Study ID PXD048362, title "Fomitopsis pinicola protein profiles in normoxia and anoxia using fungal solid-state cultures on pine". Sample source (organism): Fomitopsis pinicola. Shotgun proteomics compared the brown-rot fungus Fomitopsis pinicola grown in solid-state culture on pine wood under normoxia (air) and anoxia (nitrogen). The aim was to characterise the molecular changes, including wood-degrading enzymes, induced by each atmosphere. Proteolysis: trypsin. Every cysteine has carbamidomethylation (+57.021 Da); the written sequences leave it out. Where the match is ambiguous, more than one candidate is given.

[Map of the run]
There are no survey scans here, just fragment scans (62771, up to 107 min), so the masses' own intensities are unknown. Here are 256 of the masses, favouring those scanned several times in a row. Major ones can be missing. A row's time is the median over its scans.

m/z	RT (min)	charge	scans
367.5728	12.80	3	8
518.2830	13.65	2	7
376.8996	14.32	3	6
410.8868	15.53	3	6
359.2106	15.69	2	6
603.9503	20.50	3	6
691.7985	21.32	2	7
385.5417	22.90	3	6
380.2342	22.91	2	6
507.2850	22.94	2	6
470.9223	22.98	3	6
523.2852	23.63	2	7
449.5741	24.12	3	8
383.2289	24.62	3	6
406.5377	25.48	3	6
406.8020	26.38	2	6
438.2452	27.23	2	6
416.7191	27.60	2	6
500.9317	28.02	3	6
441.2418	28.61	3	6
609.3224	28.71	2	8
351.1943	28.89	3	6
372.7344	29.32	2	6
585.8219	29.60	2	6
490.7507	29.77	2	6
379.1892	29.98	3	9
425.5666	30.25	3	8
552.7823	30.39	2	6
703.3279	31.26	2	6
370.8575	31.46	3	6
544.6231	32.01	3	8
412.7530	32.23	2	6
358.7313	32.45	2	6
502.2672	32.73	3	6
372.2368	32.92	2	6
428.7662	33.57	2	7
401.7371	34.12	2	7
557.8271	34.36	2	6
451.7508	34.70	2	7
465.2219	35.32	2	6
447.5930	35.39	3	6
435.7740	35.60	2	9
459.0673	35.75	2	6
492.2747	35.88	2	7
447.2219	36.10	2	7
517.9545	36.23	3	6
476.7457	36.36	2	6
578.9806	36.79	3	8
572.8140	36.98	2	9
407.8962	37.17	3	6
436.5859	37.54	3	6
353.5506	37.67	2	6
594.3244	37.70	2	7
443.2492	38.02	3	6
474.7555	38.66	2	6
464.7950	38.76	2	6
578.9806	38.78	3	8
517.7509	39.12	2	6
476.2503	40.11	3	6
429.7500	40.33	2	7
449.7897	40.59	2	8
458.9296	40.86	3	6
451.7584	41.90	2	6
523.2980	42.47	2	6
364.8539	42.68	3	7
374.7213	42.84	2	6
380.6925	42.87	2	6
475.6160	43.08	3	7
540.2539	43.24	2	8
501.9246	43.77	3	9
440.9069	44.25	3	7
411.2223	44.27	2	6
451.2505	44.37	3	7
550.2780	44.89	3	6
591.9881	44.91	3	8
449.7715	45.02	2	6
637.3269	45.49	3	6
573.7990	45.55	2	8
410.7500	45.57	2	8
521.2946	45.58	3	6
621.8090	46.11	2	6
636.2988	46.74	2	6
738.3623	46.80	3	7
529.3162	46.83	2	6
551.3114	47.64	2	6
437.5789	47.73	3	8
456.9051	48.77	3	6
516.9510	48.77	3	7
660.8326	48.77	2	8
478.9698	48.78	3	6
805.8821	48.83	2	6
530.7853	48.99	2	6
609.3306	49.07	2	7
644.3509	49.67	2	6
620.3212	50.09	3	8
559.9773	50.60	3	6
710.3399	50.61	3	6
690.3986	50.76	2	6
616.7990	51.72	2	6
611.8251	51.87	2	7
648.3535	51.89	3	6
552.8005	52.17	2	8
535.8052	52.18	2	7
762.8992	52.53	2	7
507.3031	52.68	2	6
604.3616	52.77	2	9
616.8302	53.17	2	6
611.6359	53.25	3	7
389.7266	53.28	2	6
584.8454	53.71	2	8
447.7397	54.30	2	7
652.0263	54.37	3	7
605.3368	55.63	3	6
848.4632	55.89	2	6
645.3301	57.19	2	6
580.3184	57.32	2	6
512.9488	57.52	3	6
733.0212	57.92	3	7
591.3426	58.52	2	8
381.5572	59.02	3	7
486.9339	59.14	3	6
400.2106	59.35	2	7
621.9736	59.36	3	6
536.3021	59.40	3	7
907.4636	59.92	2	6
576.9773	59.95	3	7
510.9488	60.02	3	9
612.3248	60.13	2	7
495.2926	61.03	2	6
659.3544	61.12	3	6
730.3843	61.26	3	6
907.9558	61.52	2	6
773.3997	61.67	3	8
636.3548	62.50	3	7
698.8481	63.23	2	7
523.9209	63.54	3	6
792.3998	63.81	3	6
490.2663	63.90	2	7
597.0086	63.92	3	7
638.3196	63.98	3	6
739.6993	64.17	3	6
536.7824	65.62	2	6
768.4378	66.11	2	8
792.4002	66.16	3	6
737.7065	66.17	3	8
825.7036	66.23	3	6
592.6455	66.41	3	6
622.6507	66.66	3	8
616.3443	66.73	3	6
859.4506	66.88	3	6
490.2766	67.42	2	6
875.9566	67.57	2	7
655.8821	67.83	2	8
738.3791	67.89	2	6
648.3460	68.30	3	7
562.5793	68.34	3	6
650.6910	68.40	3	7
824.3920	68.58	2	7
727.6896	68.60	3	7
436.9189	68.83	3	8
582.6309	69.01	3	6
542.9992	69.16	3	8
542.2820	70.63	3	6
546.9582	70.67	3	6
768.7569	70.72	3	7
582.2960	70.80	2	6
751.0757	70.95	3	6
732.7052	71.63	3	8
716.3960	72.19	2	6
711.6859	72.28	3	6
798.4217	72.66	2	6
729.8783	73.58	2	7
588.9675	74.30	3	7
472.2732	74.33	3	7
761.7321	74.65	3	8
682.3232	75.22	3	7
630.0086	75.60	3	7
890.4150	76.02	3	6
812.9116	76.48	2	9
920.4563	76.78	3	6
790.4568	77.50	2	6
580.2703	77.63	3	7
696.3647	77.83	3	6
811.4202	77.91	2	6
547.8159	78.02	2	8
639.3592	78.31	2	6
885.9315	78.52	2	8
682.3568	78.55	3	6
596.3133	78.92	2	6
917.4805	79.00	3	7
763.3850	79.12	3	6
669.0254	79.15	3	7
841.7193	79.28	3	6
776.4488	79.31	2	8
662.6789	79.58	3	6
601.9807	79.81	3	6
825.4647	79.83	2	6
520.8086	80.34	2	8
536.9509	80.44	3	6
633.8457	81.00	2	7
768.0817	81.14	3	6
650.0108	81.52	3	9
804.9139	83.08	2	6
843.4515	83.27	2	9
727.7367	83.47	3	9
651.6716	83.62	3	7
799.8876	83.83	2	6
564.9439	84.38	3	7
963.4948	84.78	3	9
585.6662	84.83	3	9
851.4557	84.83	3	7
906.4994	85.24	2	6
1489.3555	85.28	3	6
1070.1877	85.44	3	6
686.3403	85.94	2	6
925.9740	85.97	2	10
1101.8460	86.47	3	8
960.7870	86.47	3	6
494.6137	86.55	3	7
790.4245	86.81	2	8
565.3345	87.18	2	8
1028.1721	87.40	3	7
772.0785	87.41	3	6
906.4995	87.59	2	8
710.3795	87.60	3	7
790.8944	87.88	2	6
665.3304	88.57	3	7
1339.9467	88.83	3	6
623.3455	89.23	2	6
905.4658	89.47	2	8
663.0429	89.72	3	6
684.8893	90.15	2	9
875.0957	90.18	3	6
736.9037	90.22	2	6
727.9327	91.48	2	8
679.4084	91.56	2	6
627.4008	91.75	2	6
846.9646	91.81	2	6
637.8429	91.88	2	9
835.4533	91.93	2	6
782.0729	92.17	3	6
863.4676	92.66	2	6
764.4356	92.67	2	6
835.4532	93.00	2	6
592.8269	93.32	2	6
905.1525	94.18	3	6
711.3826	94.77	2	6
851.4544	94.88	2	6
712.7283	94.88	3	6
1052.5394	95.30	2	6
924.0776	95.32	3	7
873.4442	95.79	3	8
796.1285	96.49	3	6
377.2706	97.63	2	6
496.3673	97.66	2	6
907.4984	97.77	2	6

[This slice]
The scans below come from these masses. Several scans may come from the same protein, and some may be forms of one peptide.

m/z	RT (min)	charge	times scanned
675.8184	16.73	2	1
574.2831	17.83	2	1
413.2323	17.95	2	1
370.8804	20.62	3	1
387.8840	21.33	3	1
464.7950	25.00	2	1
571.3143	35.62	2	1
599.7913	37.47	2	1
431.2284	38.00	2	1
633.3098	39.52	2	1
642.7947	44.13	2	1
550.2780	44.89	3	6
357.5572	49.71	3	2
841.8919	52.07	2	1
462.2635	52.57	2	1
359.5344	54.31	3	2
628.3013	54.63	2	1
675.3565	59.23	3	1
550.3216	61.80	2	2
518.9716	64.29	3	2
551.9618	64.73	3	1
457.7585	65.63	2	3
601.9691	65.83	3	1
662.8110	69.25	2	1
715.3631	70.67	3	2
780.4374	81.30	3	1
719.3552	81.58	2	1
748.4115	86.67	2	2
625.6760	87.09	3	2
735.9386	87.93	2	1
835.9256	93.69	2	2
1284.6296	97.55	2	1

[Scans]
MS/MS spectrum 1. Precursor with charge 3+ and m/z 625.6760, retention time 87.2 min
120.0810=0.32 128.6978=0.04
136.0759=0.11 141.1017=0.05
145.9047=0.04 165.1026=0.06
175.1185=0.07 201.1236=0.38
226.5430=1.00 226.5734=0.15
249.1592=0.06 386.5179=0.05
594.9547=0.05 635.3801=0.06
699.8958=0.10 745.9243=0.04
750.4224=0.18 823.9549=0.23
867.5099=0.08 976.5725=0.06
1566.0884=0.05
Fragment ions:
120.0810 → imm(F)
175.1185 → y1
201.1236 → a2
635.3801 → y11(2+)
699.8958 → y12(2+)
750.4224 → y13(2+)
823.9549 → y14(2+)
867.5099 → y8
Rank 1: DIFTEVFRPVPTNLAR (confidence 0.90)
Protein: Phospholipase (FOMPIDRAFT_1053909, S8DX76, Fomitopsis schrenkii)

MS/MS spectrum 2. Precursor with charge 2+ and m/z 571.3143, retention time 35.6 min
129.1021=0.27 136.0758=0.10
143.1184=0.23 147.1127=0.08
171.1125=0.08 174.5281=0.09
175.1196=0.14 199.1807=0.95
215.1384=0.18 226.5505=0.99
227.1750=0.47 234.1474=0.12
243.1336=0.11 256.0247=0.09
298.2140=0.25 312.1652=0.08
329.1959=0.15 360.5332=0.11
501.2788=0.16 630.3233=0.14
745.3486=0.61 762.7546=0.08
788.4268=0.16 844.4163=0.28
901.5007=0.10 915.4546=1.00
Fragment ions:
143.1184 → int AV-CO
171.1125 → int AV
175.1196 → y1
199.1807 → a2
227.1750 → b2
298.2140 → b3
312.1652 → y3-NH3
329.1959 → y3
501.2788 → y5
630.3233 → y6
745.3486 → y7
844.4163 → y8
915.4546 → y9
Rank 1: LIAVDETAPGR (confidence 0.99)
Protein: Uncharacterized protein (FOMPIDRAFT_1159803, S8EE08, Fomitopsis schrenkii)

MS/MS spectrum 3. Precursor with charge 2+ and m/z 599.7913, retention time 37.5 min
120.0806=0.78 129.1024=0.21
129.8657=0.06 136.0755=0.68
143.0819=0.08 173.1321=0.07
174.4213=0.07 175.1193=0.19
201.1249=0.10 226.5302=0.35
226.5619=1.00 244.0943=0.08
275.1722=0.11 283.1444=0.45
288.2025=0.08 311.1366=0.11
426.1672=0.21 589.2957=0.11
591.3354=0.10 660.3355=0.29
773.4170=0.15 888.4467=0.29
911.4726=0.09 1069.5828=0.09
Fragment ions:
120.0806 → imm(F)
129.1024 → y1-H2O
136.0755 → imm(Y)
143.0819 → int AA
244.0943 → int NE
275.1722 → y2
283.1444 → a2
311.1366 → b2
426.1672 → b3
589.2957 → y5
660.3355 → y6
773.4170 → y7
888.4467 → y8
Rank 1: FYDIAANEQK (confidence 0.99)
Protein: WD40 repeat-like protein (FOMPIDRAFT_1061466, S8E0L0, Fomitopsis schrenkii)

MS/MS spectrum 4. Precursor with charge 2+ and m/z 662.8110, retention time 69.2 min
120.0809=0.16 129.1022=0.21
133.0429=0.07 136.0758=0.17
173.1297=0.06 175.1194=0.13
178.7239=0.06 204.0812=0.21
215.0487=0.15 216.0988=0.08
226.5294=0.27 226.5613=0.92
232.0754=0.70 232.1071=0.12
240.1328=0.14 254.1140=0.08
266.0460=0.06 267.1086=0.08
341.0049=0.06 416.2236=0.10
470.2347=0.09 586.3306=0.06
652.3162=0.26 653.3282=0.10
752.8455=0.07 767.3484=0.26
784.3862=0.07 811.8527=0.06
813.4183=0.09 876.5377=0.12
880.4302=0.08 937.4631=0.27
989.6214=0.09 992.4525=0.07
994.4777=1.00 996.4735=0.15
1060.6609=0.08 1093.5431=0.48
Fragment ions:
120.0809 → imm(F)
133.0429 → imm(C(cam))
175.1194 → y1
204.0812 → a2
232.0754 → b2
652.3162 → y5
767.3484 → y6
880.4302 → y7
937.4631 → y8
994.4777 → y9
1093.5431 → y10
Rank 1: ACVGGLDICFGR (confidence 0.99)
Protein: Phospholipase (FOMPIDRAFT_1053909, S8DX76, Fomitopsis schrenkii)

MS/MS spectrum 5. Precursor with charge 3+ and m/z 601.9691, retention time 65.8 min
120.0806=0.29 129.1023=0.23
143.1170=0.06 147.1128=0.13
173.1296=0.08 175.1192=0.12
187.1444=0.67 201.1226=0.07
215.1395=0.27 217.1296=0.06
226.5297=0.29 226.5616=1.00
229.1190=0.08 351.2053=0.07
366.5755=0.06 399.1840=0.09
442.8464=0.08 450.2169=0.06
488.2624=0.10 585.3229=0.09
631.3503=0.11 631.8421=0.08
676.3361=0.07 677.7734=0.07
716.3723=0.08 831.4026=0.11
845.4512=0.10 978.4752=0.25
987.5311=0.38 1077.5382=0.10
Fragment ions:
120.0806 → imm(F)
129.1023 → y1-H2O
147.1128 → y1
173.1296 → a2
201.1226 → b2
351.2053 → y3
488.2624 → y4
716.3723 → y6
831.4026 → y7
978.4752 → y8
1077.5382 → y9
Rank 1: ISQPDSVVFDEVHFGK (confidence 0.99)
Protein: Dolichyl-phosphate-mannose--protein mannosyltransferase (FOMPIDRAFT_50495, S8DNP7, Fomitopsis schrenkii)

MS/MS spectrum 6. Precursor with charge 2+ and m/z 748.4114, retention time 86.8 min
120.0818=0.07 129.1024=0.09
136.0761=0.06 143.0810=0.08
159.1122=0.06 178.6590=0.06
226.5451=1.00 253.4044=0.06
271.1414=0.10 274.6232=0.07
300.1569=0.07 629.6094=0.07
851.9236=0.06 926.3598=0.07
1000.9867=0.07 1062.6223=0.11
Fragment ions:
129.1024 → y1-H2O
136.0761 → imm(Y)
143.0810 → b2
271.1414 → b3
1062.6223 → y9
Rank 1: AAQYLQVYLDALK (confidence 0.90)
Protein: Actin cytoskeleton organization protein (FOMPIDRAFT_1031393, S8E167, Fomitopsis schrenkii)

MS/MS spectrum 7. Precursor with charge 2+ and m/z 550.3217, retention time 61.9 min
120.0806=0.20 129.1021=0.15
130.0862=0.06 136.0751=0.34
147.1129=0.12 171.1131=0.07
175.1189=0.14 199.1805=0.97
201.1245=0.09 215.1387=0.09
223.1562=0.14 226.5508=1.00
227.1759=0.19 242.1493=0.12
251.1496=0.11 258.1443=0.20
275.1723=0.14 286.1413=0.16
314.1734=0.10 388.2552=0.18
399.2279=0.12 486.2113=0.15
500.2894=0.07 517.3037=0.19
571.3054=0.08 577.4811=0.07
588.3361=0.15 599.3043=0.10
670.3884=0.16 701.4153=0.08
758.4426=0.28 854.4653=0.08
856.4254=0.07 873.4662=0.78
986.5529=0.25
Fragment ions:
129.1021 → y1-H2O
130.0862 → y1-NH3
147.1129 → y1
171.1131 → int GL
199.1805 → a2
227.1759 → b2
242.1493 → int LQ
258.1443 → y2-NH3
275.1723 → y2
286.1413 → int LDG
314.1734 → int LAE
388.2552 → y3
399.2279 → b4
517.3037 → y4
571.3054 → y5-NH3
588.3361 → y5
701.4153 → y6
758.4426 → y7
873.4662 → y8
986.5529 → y9
Rank 1: ILDGLAELQK (confidence 0.99)
Protein: NADP-dependent oxidoreductase domain-containing protein (FOMPIDRAFT_91744, S8EDM6, Fomitopsis schrenkii)

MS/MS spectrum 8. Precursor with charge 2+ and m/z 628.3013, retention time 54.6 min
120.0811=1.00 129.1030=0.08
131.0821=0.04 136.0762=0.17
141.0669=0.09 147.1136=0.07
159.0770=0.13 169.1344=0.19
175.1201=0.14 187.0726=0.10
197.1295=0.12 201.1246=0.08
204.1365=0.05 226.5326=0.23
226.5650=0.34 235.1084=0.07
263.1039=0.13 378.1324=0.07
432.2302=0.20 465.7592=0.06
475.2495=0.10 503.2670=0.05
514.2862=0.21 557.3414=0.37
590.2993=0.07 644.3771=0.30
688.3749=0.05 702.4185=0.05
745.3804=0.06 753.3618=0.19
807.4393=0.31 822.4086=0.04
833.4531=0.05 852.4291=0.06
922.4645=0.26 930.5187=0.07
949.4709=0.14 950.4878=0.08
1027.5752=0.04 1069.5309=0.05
Fragment ions:
120.0811 → imm(F)
136.0762 → imm(Y)
159.0770 → a2
175.1201 → y1
187.0726 → b2
235.1084 → int DF-CO
263.1039 → int DF
378.1324 → int DFD
557.3414 → y5
644.3771 → y6
807.4393 → y7
922.4645 → y8
1069.5309 → y9
Rank 1: ADFDYSPATLR (confidence 0.99)
Protein: NADP-dependent oxidoreductase domain-containing protein (FOMPIDRAFT_91744, S8EDM6, Fomitopsis schrenkii)
Another precursor seems to contribute: TGFPVYSAPMGK (2+, m/z 627.81): y1 147.1136, y2 204.1365, y4 432.2302, y5 503.2670, y6 590.2993, y7 753.3618, y8 852.4291

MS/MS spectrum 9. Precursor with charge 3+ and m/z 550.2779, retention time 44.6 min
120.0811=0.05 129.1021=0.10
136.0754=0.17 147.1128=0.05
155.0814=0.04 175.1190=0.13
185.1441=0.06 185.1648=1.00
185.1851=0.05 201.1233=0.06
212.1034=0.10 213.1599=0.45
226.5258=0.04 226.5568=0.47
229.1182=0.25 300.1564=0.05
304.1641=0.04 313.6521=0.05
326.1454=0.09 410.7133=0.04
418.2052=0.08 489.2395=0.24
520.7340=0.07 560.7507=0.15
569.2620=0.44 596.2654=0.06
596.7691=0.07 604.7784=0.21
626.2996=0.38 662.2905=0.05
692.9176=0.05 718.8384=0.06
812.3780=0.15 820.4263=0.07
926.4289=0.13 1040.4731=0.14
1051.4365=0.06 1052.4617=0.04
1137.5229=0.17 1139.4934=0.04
Fragment ions:
129.1021 → y1-H2O
147.1128 → y1
185.1648 → a2
201.1233 → int DL-CO
213.1599 → b2
229.1182 → int DL
300.1564 → int DLA
560.7507 → y10-NH3(2+)
569.2620 → y10(2+)
596.2654 → y11-NH3(2+)
596.7691 → y11-NH3(2+) M+1
604.7784 → y11(2+)
718.8384 → y13(2+)
1137.5229 → y10
Rank 1: LVDLAEDSGSMDRIK (confidence 0.90)
Protein: mRNA 3'-end-processing protein RNA14 (DAEQUDRAFT_754000, A0A165UAC5, Daedalea quercina)

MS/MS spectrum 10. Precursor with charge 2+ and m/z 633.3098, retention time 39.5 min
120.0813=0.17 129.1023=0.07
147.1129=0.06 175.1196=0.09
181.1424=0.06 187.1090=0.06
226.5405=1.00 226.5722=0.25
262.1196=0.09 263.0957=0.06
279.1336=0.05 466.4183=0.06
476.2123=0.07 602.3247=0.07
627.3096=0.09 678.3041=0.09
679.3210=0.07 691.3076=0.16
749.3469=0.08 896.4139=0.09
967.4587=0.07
Fragment ions:
120.0813 → imm(F)
175.1196 → y1
678.3041 → y6
749.3469 → y7
896.4139 → y8
967.4587 → y9
Rank 1: QGLAFATSDEAR (confidence 0.90)
Protein: Acetyl-CoA synthetase-like protein (FOMPIDRAFT_85324, S8DR72, Fomitopsis schrenkii)

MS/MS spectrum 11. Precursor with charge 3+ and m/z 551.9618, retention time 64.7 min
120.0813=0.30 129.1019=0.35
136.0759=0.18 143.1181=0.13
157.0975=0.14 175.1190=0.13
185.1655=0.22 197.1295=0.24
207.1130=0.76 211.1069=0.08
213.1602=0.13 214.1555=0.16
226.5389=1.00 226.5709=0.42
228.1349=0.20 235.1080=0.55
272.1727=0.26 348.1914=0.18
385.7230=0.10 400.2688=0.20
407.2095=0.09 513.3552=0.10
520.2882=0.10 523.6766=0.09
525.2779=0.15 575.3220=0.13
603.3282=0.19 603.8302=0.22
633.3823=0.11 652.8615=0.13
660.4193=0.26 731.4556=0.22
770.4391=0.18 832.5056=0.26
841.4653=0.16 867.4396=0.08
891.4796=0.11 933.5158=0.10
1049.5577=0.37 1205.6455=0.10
Fragment ions:
175.1190 → y1
214.1555 → a2
385.7230 → y6(2+)
407.2095 → y3
520.2882 → y4
633.3823 → y5
770.4391 → y6
841.4653 → y7
867.4396 → b8-NH3
Rank 1: QIQNDTLAHLIMTR (confidence 0.90)
Protein: Actin cytoskeleton organization protein (FOMPIDRAFT_1031393, S8E167, Fomitopsis schrenkii)
Another precursor seems to contribute: SFIVGVGCTAFIKPR (3+, m/z 551.30): b2 235.1080, y2 272.1727, b3 348.1914, y3 400.2688, y4 513.3552, y5 660.4193, y6 731.4556, y7 832.5056, y9 1049.5577, y11 1205.6455

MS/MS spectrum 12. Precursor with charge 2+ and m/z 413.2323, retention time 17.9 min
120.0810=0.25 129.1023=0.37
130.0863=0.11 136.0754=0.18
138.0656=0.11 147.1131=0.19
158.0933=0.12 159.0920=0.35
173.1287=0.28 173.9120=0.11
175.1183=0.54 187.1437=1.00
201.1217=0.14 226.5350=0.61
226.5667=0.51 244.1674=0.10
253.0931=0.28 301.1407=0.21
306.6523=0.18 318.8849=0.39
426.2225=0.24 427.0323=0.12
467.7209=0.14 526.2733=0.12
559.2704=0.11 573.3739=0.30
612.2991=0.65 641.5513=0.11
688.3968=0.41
Fragment ions:
158.0933 → y1-NH3
175.1183 → y1
253.0931 → b2
573.3739 → y5
688.3968 → y6
Rank 1: HDLTLAR (confidence 0.65); else another sequence or form (confidence 0.35)
Protein: Galactose-1-phosphate uridylyltransferase (FOMPIDRAFT_1119608, S8FUA2, Fomitopsis schrenkii), if the peptide is right

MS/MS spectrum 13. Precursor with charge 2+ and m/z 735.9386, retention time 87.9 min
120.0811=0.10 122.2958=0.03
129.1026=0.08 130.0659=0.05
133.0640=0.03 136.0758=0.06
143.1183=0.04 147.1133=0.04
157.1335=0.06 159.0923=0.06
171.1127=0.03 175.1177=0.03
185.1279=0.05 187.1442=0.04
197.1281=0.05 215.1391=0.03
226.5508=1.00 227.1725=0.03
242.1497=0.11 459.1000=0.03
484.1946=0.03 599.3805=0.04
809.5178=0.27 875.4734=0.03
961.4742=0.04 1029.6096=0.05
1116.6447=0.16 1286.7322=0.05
Fragment ions:
136.0758 → imm(Y)
157.1335 → a2
175.1177 → y1
185.1279 → b2
242.1497 → b3
599.3805 → y5
809.5178 → y7
1029.6096 → y9
1116.6447 → y10
1286.7322 → y12
Rank 1: AIGISGYPLPTLLR (confidence 0.99)
Protein: NADP-dependent oxidoreductase domain-containing protein (FOMPIDRAFT_91744, S8EDM6, Fomitopsis schrenkii)

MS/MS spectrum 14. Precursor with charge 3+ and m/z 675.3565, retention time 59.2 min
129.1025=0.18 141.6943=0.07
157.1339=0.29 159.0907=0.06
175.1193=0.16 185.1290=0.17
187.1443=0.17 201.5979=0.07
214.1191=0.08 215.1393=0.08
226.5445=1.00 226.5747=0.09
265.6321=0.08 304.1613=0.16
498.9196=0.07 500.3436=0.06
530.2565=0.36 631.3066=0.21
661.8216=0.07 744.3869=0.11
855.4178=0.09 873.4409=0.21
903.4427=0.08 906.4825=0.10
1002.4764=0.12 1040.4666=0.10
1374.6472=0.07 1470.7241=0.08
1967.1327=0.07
Fragment ions:
157.1339 → a2
175.1193 → y1
185.1290 → b2
187.1443 → int LT-CO
215.1393 → int LT
265.6321 → y4(2+)
304.1613 → y2
530.2565 → y4
631.3066 → y5
744.3869 → y6
855.4178 → y7-H2O
873.4409 → y7
1002.4764 → y8
1470.7241 → y12
Rank 1: LALQKPEELEELTPEER (confidence 0.99)
Protein: Actin cytoskeleton organization protein (FOMPIDRAFT_1031393, S8E167, Fomitopsis schrenkii)

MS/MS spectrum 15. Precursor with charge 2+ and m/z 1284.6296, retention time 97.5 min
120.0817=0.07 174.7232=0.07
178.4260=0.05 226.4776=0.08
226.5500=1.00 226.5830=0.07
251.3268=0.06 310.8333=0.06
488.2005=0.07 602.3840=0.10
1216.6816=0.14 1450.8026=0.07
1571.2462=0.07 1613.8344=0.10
Fragment ions:
120.0817 → imm(F)
602.3840 → y6
1216.6816 → y12
1613.8344 → y15
Rank 1: YGVNAFDTSAYYGESEIVLGTALK (confidence 0.60); else another sequence or form (confidence 0.40)
Protein: NADP-dependent oxidoreductase domain-containing protein (FOMPIDRAFT_91744, S8EDM6, Fomitopsis schrenkii), if the peptide is right

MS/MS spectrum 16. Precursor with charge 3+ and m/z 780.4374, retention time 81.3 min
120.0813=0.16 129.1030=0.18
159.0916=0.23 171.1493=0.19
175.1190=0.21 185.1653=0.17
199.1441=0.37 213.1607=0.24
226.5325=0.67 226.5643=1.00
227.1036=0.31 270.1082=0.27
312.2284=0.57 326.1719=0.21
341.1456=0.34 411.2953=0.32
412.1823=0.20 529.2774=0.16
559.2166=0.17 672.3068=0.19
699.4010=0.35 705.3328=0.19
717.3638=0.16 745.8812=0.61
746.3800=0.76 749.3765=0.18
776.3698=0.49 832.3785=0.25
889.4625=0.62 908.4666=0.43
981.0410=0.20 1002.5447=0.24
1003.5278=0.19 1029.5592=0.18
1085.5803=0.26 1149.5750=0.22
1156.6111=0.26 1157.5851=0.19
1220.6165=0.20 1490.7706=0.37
Fragment ions:
120.0813 → imm(F)
171.1493 → a2
175.1190 → y1
199.1441 → b2
312.2284 → b3
326.1719 → int PEV
411.2953 → b4
745.8812 → y14(2+)
746.3800 → y14(2+) M+1
908.4666 → y17(2+)
981.0410 → b19-H2O(2+)
1490.7706 → y14
Rank 1: VVIVIPEVPGFAGQVKDETSVR (confidence 0.90)
Protein: Phospholipase (FOMPIDRAFT_1053909, S8DX76, Fomitopsis schrenkii)
Another precursor seems to contribute: DPGAAM[Oxidation]IIAELCQR (2+, m/z 780.88): b3 270.1082, b4 341.1456, b5 412.1823, b6 559.2166, b7 672.3068, y5 705.3328, y6 776.3698, y7 889.4625, y8 1002.5447, y9 1149.5750, y10 1220.6165

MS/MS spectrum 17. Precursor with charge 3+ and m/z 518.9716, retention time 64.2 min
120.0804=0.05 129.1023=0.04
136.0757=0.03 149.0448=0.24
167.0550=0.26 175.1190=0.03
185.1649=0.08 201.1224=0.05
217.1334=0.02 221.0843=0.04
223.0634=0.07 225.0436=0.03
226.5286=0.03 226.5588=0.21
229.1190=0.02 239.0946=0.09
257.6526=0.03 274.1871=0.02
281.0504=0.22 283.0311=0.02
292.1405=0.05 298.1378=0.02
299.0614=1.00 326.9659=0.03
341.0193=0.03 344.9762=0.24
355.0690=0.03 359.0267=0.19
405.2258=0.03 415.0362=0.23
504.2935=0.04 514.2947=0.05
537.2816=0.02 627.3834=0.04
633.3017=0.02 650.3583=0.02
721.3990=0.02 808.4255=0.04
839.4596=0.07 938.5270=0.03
Fragment ions:
175.1190 → y1
185.1649 → a2
257.6526 → y4(2+)
504.2935 → b5
514.2947 → y4
627.3834 → y5
839.4596 → y7
938.5270 → y8
Rank 1: VLPGHIVPDIPLER (confidence 0.90)
Protein: Phospholipase (FOMPIDRAFT_1053909, S8DX76, Fomitopsis schrenkii)
Another precursor seems to contribute: DLSAIGFGTR (2+, m/z 518.77): b2 229.1190, y5 537.2816, y6 650.3583, y7 721.3990, y8 808.4255

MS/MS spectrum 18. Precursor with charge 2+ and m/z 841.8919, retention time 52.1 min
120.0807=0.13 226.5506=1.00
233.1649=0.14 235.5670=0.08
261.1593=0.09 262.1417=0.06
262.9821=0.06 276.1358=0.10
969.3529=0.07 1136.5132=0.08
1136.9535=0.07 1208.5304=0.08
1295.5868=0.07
Fragment ions:
120.0807 → imm(F)
233.1649 → a2
261.1593 → b2
262.1417 → y2
1136.5132 → y10
Rank 1: IFQSASDLDDTVEDK (confidence 0.60); else another sequence or form (confidence 0.40)
Protein: Actin cytoskeleton organization protein (FOMPIDRAFT_1031393, S8E167, Fomitopsis schrenkii), if the peptide is right

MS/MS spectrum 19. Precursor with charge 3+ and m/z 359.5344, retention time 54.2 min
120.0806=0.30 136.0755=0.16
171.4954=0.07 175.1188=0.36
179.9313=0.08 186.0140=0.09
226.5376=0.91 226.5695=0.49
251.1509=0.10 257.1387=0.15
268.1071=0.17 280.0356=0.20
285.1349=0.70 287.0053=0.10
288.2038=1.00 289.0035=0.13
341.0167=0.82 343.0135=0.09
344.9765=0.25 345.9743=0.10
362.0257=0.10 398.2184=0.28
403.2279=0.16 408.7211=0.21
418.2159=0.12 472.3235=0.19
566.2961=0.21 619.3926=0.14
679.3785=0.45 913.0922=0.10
Fragment ions:
120.0806 → imm(F)
136.0755 → imm(Y)
175.1188 → y1
288.2038 → y2
398.2184 → b3
403.2279 → y3
408.7211 → y6(2+)
566.2961 → y4
679.3785 → y5
Rank 1: LFHIYDIR (confidence 0.99)
Protein: WD40 repeat-like protein (FOMPIDRAFT_1061466, S8E0L0, Fomitopsis schrenkii)

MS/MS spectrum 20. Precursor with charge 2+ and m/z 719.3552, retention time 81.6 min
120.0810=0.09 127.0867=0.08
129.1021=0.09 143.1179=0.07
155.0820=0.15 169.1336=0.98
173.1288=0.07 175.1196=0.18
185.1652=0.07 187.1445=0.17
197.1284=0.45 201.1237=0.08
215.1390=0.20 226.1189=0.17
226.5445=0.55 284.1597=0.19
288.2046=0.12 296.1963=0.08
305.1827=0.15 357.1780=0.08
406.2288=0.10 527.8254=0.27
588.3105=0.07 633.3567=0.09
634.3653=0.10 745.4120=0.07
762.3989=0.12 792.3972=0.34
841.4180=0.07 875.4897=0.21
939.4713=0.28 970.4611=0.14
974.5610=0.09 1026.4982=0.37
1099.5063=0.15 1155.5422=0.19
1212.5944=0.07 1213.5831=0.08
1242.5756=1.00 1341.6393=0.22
Fragment ions:
120.0810 → imm(F)
127.0867 → a2
155.0820 → b2
175.1196 → y1
226.1189 → b3
841.4180 → y7
970.4611 → y8
1099.5063 → y9
1212.5944 → y10
Rank 1: GPALEEFSDVFAR (confidence 0.90)
Protein: DUF382-domain-containing protein (DAEQUDRAFT_744353, A0A165RZM4, Daedalea quercina)
Another precursor seems to contribute: LTVTASSTTSGTAVIENLTTGK (3+, m/z 718.05): b2 215.1390, y3 305.1827, y4 406.2288, y6 633.3567, y7 762.3989, y8 875.4897

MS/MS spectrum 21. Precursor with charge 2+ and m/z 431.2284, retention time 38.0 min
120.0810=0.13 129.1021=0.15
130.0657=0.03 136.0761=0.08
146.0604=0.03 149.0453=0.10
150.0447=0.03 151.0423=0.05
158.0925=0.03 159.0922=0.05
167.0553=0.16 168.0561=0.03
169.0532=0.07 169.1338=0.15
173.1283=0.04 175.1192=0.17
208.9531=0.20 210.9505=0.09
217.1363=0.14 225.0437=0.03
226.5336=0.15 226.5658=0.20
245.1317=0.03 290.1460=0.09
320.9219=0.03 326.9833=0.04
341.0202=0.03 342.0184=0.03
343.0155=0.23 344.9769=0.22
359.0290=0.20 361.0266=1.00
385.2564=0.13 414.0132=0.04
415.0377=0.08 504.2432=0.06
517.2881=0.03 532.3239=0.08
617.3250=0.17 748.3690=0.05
Fragment ions:
158.0925 → y1-NH3
175.1192 → y1
217.1363 → a2
245.1317 → b2
290.1460 → y2
504.2432 → y4
617.3250 → y5
748.3690 → y6
Rank 1: LMIVDDR (confidence 0.99)
Protein: Phospholipase (FOMPIDRAFT_1053909, S8DX76, Fomitopsis schrenkii)

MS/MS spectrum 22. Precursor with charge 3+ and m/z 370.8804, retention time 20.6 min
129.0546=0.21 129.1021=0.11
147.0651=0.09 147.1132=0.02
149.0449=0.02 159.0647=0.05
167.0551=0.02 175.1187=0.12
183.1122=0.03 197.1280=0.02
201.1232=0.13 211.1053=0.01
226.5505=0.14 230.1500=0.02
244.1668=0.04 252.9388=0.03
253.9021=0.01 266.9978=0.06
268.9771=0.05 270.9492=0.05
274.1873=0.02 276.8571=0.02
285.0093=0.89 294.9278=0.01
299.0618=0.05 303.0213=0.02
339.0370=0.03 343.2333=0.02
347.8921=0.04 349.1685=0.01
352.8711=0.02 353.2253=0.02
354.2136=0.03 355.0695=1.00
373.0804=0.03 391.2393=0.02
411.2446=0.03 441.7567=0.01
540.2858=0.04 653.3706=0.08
Fragment ions:
175.1187 → y1
201.1232 → a2
211.1053 → b2-H2O
274.1873 → y2
391.2393 → y6(2+)
411.2446 → y3
441.7567 → y7(2+)
540.2858 → y4
653.3706 → y5
Rank 1: DLTKIEHVR (confidence 0.90)
Protein: Actin cytoskeleton organization protein (FOMPIDRAFT_1031393, S8E167, Fomitopsis schrenkii)

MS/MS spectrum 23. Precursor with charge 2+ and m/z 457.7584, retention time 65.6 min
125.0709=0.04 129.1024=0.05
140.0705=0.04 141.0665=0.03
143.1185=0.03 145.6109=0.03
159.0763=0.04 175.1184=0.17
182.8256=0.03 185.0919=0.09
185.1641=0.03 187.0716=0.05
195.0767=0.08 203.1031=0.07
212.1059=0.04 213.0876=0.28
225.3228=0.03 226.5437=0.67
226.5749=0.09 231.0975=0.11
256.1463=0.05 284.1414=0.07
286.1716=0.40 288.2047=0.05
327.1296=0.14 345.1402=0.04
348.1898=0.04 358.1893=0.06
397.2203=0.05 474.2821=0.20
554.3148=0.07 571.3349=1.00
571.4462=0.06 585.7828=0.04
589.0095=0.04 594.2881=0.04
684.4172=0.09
Fragment ions:
175.1184 → y1
203.1031 → a2
213.0876 → b2-H2O
231.0975 → b2
256.1463 → int PW-CO
284.1414 → int PW
286.1716 → y4(2+)
288.2047 → y2
397.2203 → int IPW
474.2821 → y3
554.3148 → y4-NH3
571.3349 → y4
684.4172 → y5
Rank 1: ETIPWLR (confidence 0.99)
Protein: L-lactate dehydrogenase (cytochrome) (DAEQUDRAFT_719932, A0A165UDG6, Daedalea quercina)

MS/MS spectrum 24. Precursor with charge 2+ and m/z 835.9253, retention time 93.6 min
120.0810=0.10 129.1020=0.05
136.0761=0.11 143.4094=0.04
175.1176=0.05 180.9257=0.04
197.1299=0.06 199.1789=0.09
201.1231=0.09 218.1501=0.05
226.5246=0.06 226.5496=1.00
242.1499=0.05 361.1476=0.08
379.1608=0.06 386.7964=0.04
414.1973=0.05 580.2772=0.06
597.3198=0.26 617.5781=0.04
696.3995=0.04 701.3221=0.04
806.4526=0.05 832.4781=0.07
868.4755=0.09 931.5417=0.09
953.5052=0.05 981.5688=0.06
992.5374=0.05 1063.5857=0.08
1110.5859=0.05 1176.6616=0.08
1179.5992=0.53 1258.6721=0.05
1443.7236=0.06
Fragment ions:
120.0810 → imm(F)
136.0761 → imm(Y)
175.1176 → y1
361.1476 → b3-H2O
379.1608 → b3
580.2772 → y4
701.3221 → b6-NH3
806.4526 → y6
953.5052 → y7
1179.5992 → y9
Rank 1: YSQLPEFILFEER (confidence 0.99)
Protein: Actin cytoskeleton organization protein (FOMPIDRAFT_1031393, S8E167, Fomitopsis schrenkii)

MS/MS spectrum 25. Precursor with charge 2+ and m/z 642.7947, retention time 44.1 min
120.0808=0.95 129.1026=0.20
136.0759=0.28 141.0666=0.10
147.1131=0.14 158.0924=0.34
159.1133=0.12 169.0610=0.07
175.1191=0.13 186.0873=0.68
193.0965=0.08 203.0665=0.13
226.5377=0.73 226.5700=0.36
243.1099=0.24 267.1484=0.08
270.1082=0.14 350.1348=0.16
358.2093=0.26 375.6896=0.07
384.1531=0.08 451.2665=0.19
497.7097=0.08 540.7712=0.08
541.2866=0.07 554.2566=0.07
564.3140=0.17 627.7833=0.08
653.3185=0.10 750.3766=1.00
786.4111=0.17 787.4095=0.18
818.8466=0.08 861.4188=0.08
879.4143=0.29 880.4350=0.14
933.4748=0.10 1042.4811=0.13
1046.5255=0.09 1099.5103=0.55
Fragment ions:
136.0759 → imm(Y)
158.0924 → a2
169.0610 → b2-NH3
175.1191 → y1
186.0873 → b2
203.0665 → int SD
243.1099 → b3
350.1348 → int GYE
375.6896 → y6(2+)
451.2665 → y3
653.3185 → y5
750.3766 → y6
861.4188 → y7-H2O
879.4143 → y7
1042.4811 → y8
1099.5103 → y9
Rank 1: NAGYEPSDYIR (confidence 0.99)
Protein: Phospholipase (FOMPIDRAFT_1053909, S8DX76, Fomitopsis schrenkii)

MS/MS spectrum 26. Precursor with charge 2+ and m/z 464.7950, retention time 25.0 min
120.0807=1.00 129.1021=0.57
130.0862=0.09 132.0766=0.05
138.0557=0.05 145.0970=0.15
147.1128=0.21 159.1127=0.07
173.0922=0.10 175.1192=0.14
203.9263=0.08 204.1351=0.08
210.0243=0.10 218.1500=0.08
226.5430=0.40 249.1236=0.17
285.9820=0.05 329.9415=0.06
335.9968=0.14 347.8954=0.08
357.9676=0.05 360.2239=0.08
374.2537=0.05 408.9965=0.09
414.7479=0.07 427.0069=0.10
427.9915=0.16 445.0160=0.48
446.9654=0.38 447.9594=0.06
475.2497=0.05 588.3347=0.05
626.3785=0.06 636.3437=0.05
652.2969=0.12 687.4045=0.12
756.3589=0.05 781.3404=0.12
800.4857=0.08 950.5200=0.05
Fragment ions:
129.1021 → y1-H2O
130.0862 → y1-NH3
147.1128 → y1
204.1351 → y2
360.2239 → y4
475.2497 → y5
588.3347 → y6
626.3785 → b6
687.4045 → y7
800.4857 → y8
Rank 1: KLVLDGVGK (confidence 0.90)
Protein: Actin cytoskeleton organization protein (FOMPIDRAFT_1031393, S8E167, Fomitopsis schrenkii)

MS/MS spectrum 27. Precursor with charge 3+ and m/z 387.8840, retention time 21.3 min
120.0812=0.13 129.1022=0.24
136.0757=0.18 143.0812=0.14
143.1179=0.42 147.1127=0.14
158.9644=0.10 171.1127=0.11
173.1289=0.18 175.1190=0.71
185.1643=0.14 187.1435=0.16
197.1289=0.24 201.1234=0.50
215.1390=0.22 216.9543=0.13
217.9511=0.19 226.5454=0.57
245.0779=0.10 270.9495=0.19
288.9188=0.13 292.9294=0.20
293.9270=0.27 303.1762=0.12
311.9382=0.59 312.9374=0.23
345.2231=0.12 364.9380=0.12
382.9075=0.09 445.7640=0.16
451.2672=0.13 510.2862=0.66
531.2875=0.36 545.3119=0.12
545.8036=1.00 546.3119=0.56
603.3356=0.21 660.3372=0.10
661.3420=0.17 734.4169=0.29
Fragment ions:
136.0757 → imm(Y)
143.0812 → b2
175.1190 → y1
445.7640 → y7(2+)
451.2672 → y3
510.2862 → y8(2+)
545.8036 → y9(2+)
734.4169 → y6
Rank 1: AAERPSVYIR (confidence 0.99)
Protein: WD40 repeat-like protein (FOMPIDRAFT_1061466, S8E0L0, Fomitopsis schrenkii)

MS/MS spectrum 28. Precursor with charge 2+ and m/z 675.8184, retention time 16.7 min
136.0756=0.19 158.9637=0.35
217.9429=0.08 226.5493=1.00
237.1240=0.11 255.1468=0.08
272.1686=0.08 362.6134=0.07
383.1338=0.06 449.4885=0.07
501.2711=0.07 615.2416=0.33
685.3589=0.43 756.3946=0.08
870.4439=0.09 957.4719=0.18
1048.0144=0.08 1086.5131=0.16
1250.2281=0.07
Fragment ions:
136.0756 → imm(Y)
237.1240 → a2
255.1468 → y2-NH3
272.1686 → y2
501.2711 → y5
685.3589 → y7
756.3946 → y8
870.4439 → y9
957.4719 → y10
1086.5131 → y11
Rank 1: YTESNAPSASAPR (confidence 0.99)
Protein: Galactose-1-phosphate uridylyltransferase (FOMPIDRAFT_1119608, S8FUA2, Fomitopsis schrenkii)

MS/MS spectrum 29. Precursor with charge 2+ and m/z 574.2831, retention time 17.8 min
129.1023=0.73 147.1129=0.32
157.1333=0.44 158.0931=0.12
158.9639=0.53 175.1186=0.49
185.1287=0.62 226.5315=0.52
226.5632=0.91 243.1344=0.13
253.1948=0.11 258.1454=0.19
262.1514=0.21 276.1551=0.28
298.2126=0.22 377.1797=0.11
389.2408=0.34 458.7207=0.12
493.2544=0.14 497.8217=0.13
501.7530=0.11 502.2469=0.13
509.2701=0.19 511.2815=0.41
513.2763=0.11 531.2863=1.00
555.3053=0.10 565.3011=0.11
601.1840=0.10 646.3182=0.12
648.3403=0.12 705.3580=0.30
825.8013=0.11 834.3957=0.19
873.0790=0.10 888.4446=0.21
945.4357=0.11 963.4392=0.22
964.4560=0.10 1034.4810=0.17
Fragment ions:
157.1333 → a2
158.0931 → y1-NH3
175.1186 → y1
185.1287 → b2
262.1514 → y2
377.1797 → y3
648.3403 → y6
705.3580 → y7
834.3957 → y8
945.4357 → y9-H2O
963.4392 → y9
1034.4810 → y10
Rank 1: LAEEGATVDSR (confidence 0.99)
Protein: Actin cytoskeleton organization protein (FOMPIDRAFT_1031393, S8E167, Fomitopsis schrenkii)

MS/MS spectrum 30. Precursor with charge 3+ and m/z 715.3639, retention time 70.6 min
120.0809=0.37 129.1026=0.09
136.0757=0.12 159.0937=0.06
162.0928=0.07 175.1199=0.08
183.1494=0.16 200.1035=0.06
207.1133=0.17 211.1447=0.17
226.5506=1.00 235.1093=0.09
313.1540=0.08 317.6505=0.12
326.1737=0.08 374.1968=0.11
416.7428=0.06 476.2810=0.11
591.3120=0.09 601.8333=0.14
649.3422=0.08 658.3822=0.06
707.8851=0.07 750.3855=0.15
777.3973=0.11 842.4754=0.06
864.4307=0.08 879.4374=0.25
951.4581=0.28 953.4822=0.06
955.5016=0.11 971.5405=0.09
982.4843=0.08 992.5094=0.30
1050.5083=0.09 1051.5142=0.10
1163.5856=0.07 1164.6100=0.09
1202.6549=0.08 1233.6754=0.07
Fragment ions:
120.0809 → imm(F)
159.0937 → imm(W)
175.1199 → y1
207.1133 → a2
235.1093 → b2
313.1540 → int PTN
476.2810 → y4
591.3120 → y5
777.3973 → y6
864.4307 → y7
951.4581 → y8
955.5016 → y17(2+)
1050.5083 → y9
1051.5142 → y9 M+1
1163.5856 → y10
Rank 1: FSPTNPSHLLVSSWDTTVR (confidence 0.99)
Protein: WD40 repeat-like protein (FOMPIDRAFT_1061466, S8E0L0, Fomitopsis schrenkii)
Another precursor seems to contribute: IDPLLETQFAAGR (2+, m/z 715.89): b3 326.1737, y6 649.3422, y8 879.4374, y11 1202.6549

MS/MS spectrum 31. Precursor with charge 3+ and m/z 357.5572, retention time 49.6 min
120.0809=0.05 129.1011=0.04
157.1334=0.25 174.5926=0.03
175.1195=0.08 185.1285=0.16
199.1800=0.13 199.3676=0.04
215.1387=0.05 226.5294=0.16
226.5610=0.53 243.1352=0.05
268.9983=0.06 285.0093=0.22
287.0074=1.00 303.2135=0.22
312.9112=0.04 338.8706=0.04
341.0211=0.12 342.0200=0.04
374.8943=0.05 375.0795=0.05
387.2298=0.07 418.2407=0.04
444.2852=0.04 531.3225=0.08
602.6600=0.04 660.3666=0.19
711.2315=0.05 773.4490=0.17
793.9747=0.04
Fragment ions:
157.1334 → a2
175.1195 → y1
185.1285 → b2
303.2135 → y2
387.2298 → y6(2+)
418.2407 → y3
531.3225 → y4
660.3666 → y5
773.4490 → y6
Rank 1: LALLELDKR (confidence 0.99)
Protein: Actin cytoskeleton organization protein (FOMPIDRAFT_1031393, S8E167, Fomitopsis schrenkii)

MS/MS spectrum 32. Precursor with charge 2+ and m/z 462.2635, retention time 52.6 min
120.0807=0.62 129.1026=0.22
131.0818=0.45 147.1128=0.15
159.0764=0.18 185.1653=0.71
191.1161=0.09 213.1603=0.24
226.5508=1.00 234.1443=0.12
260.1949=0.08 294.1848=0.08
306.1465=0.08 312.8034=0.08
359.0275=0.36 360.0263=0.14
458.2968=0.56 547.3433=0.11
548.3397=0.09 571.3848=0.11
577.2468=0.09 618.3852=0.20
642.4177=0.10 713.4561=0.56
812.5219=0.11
Fragment ions:
120.0807 → imm(F)
129.1026 → y1-H2O
131.0818 → a2
147.1128 → y1
159.0764 → b2
234.1443 → y2
306.1465 → b3
547.3433 → y5
618.3852 → y6
Rank 1: SAFASILSK (confidence 0.99)
Protein: Galactose-1-phosphate uridylyltransferase (FOMPIDRAFT_1119608, S8FUA2, Fomitopsis schrenkii)

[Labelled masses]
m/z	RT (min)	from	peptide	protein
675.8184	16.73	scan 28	YTESNAPSASAPR	Galactose-1-phosphate uridylyltransferase (S8FUA2)
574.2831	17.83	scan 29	LAEEGATVDSR	Actin cytoskeleton organization protein (S8E167)
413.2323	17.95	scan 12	HDLTLAR (uncertain)	Galactose-1-phosphate uridylyltransferase (S8FUA2), if the peptide is right
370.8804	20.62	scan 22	DLTKIEHVR	Actin cytoskeleton organization protein (S8E167)
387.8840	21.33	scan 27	AAERPSVYIR	WD40 repeat-like protein (S8E0L0)
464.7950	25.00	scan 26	KLVLDGVGK	Actin cytoskeleton organization protein (S8E167)
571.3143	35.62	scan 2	LIAVDETAPGR	Uncharacterized protein (S8EE08)
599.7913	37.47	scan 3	FYDIAANEQK	WD40 repeat-like protein (S8E0L0)
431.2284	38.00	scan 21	LMIVDDR	Phospholipase (S8DX76)
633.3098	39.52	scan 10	QGLAFATSDEAR	Acetyl-CoA synthetase-like protein (S8DR72)
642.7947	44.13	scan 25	NAGYEPSDYIR	Phospholipase (S8DX76)
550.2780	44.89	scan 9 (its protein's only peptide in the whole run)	LVDLAEDSGSMDRIK	mRNA 3'-end-processing protein RNA14 (A0A165UAC5) (rests on one peptide)
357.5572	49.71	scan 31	LALLELDKR	Actin cytoskeleton organization protein (S8E167)
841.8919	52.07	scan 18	IFQSASDLDDTVEDK (uncertain)	Actin cytoskeleton organization protein (S8E167), if the peptide is right
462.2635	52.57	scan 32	SAFASILSK	Galactose-1-phosphate uridylyltransferase (S8FUA2)
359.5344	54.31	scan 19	LFHIYDIR	WD40 repeat-like protein (S8E0L0)
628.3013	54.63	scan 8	ADFDYSPATLR	NADP-dependent oxidoreductase domain-containing protein (S8EDM6)
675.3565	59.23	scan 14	LALQKPEELEELTPEER	Actin cytoskeleton organization protein (S8E167)
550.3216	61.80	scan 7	ILDGLAELQK	NADP-dependent oxidoreductase domain-containing protein (S8EDM6)
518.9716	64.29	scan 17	VLPGHIVPDIPLER	Phospholipase (S8DX76)
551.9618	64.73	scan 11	QIQNDTLAHLIMTR	Actin cytoskeleton organization protein (S8E167)
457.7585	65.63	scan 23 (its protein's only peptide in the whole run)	ETIPWLR	L-lactate dehydrogenase (cytochrome) (A0A165UDG6) (rests on one peptide)
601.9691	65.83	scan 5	ISQPDSVVFDEVHFGK	Dolichyl-phosphate-mannose--protein mannosyltransferase (S8DNP7)
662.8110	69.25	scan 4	ACVGGLDICFGR	Phospholipase (S8DX76)
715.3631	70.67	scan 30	FSPTNPSHLLVSSWDTTVR	WD40 repeat-like protein (S8E0L0)
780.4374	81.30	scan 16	VVIVIPEVPGFAGQVKDETSVR	Phospholipase (S8DX76)
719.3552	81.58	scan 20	GPALEEFSDVFAR	DUF382-domain-containing protein (A0A165RZM4)
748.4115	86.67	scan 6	AAQYLQVYLDALK	Actin cytoskeleton organization protein (S8E167)
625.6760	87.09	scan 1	DIFTEVFRPVPTNLAR	Phospholipase (S8DX76)
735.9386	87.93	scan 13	AIGISGYPLPTLLR	NADP-dependent oxidoreductase domain-containing protein (S8EDM6)
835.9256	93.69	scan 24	YSQLPEFILFEER	Actin cytoskeleton organization protein (S8E167)
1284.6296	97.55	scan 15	YGVNAFDTSAYYGESEIVLGTALK (uncertain)	NADP-dependent oxidoreductase domain-containing protein (S8EDM6), if the peptide is right

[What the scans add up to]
- Scans 1, 4, 16, 17, 21 and 25: 6 peptides of Phospholipase (FOMPIDRAFT_1053909, S8DX76, Fomitopsis schrenkii). These scans cover residues 197-208, 440-461, 484-494, 645-651, 769-784 and 796-809 of its 852 residues.
- Scans 3, 19, 27 and 30: 4 peptides of WD40 repeat-like protein (FOMPIDRAFT_1061466, S8E0L0, Fomitopsis schrenkii). These scans cover residues 20-48, 156-163 and 306-315 of its 329 residues.
- Scans 6, 11, 14, 22, 24, 26, 29 and 31: 8 peptides of Actin cytoskeleton organization protein (FOMPIDRAFT_1031393, S8E167, Fomitopsis schrenkii). These scans cover residues 303-311, 402-414, 499-512, 557-569, 577-585, 699-715, 874-884 and 918-926 of its 936 residues. Scan 18 may belong here too.
- Scans 7, 8 and 13: 3 peptides of NADP-dependent oxidoreductase domain-containing protein (FOMPIDRAFT_91744, S8EDM6, Fomitopsis schrenkii). These scans cover residues 124-134, 202-211 and 220-233 of its 398 residues. Scan 15 may belong here too.
- Scans 28 and 32: 2 peptides of Galactose-1-phosphate uridylyltransferase (FOMPIDRAFT_1119608, S8FUA2, Fomitopsis schrenkii). These scans cover residues 194-206 and 274-282 of its 393 residues. Scan 12 may belong here too.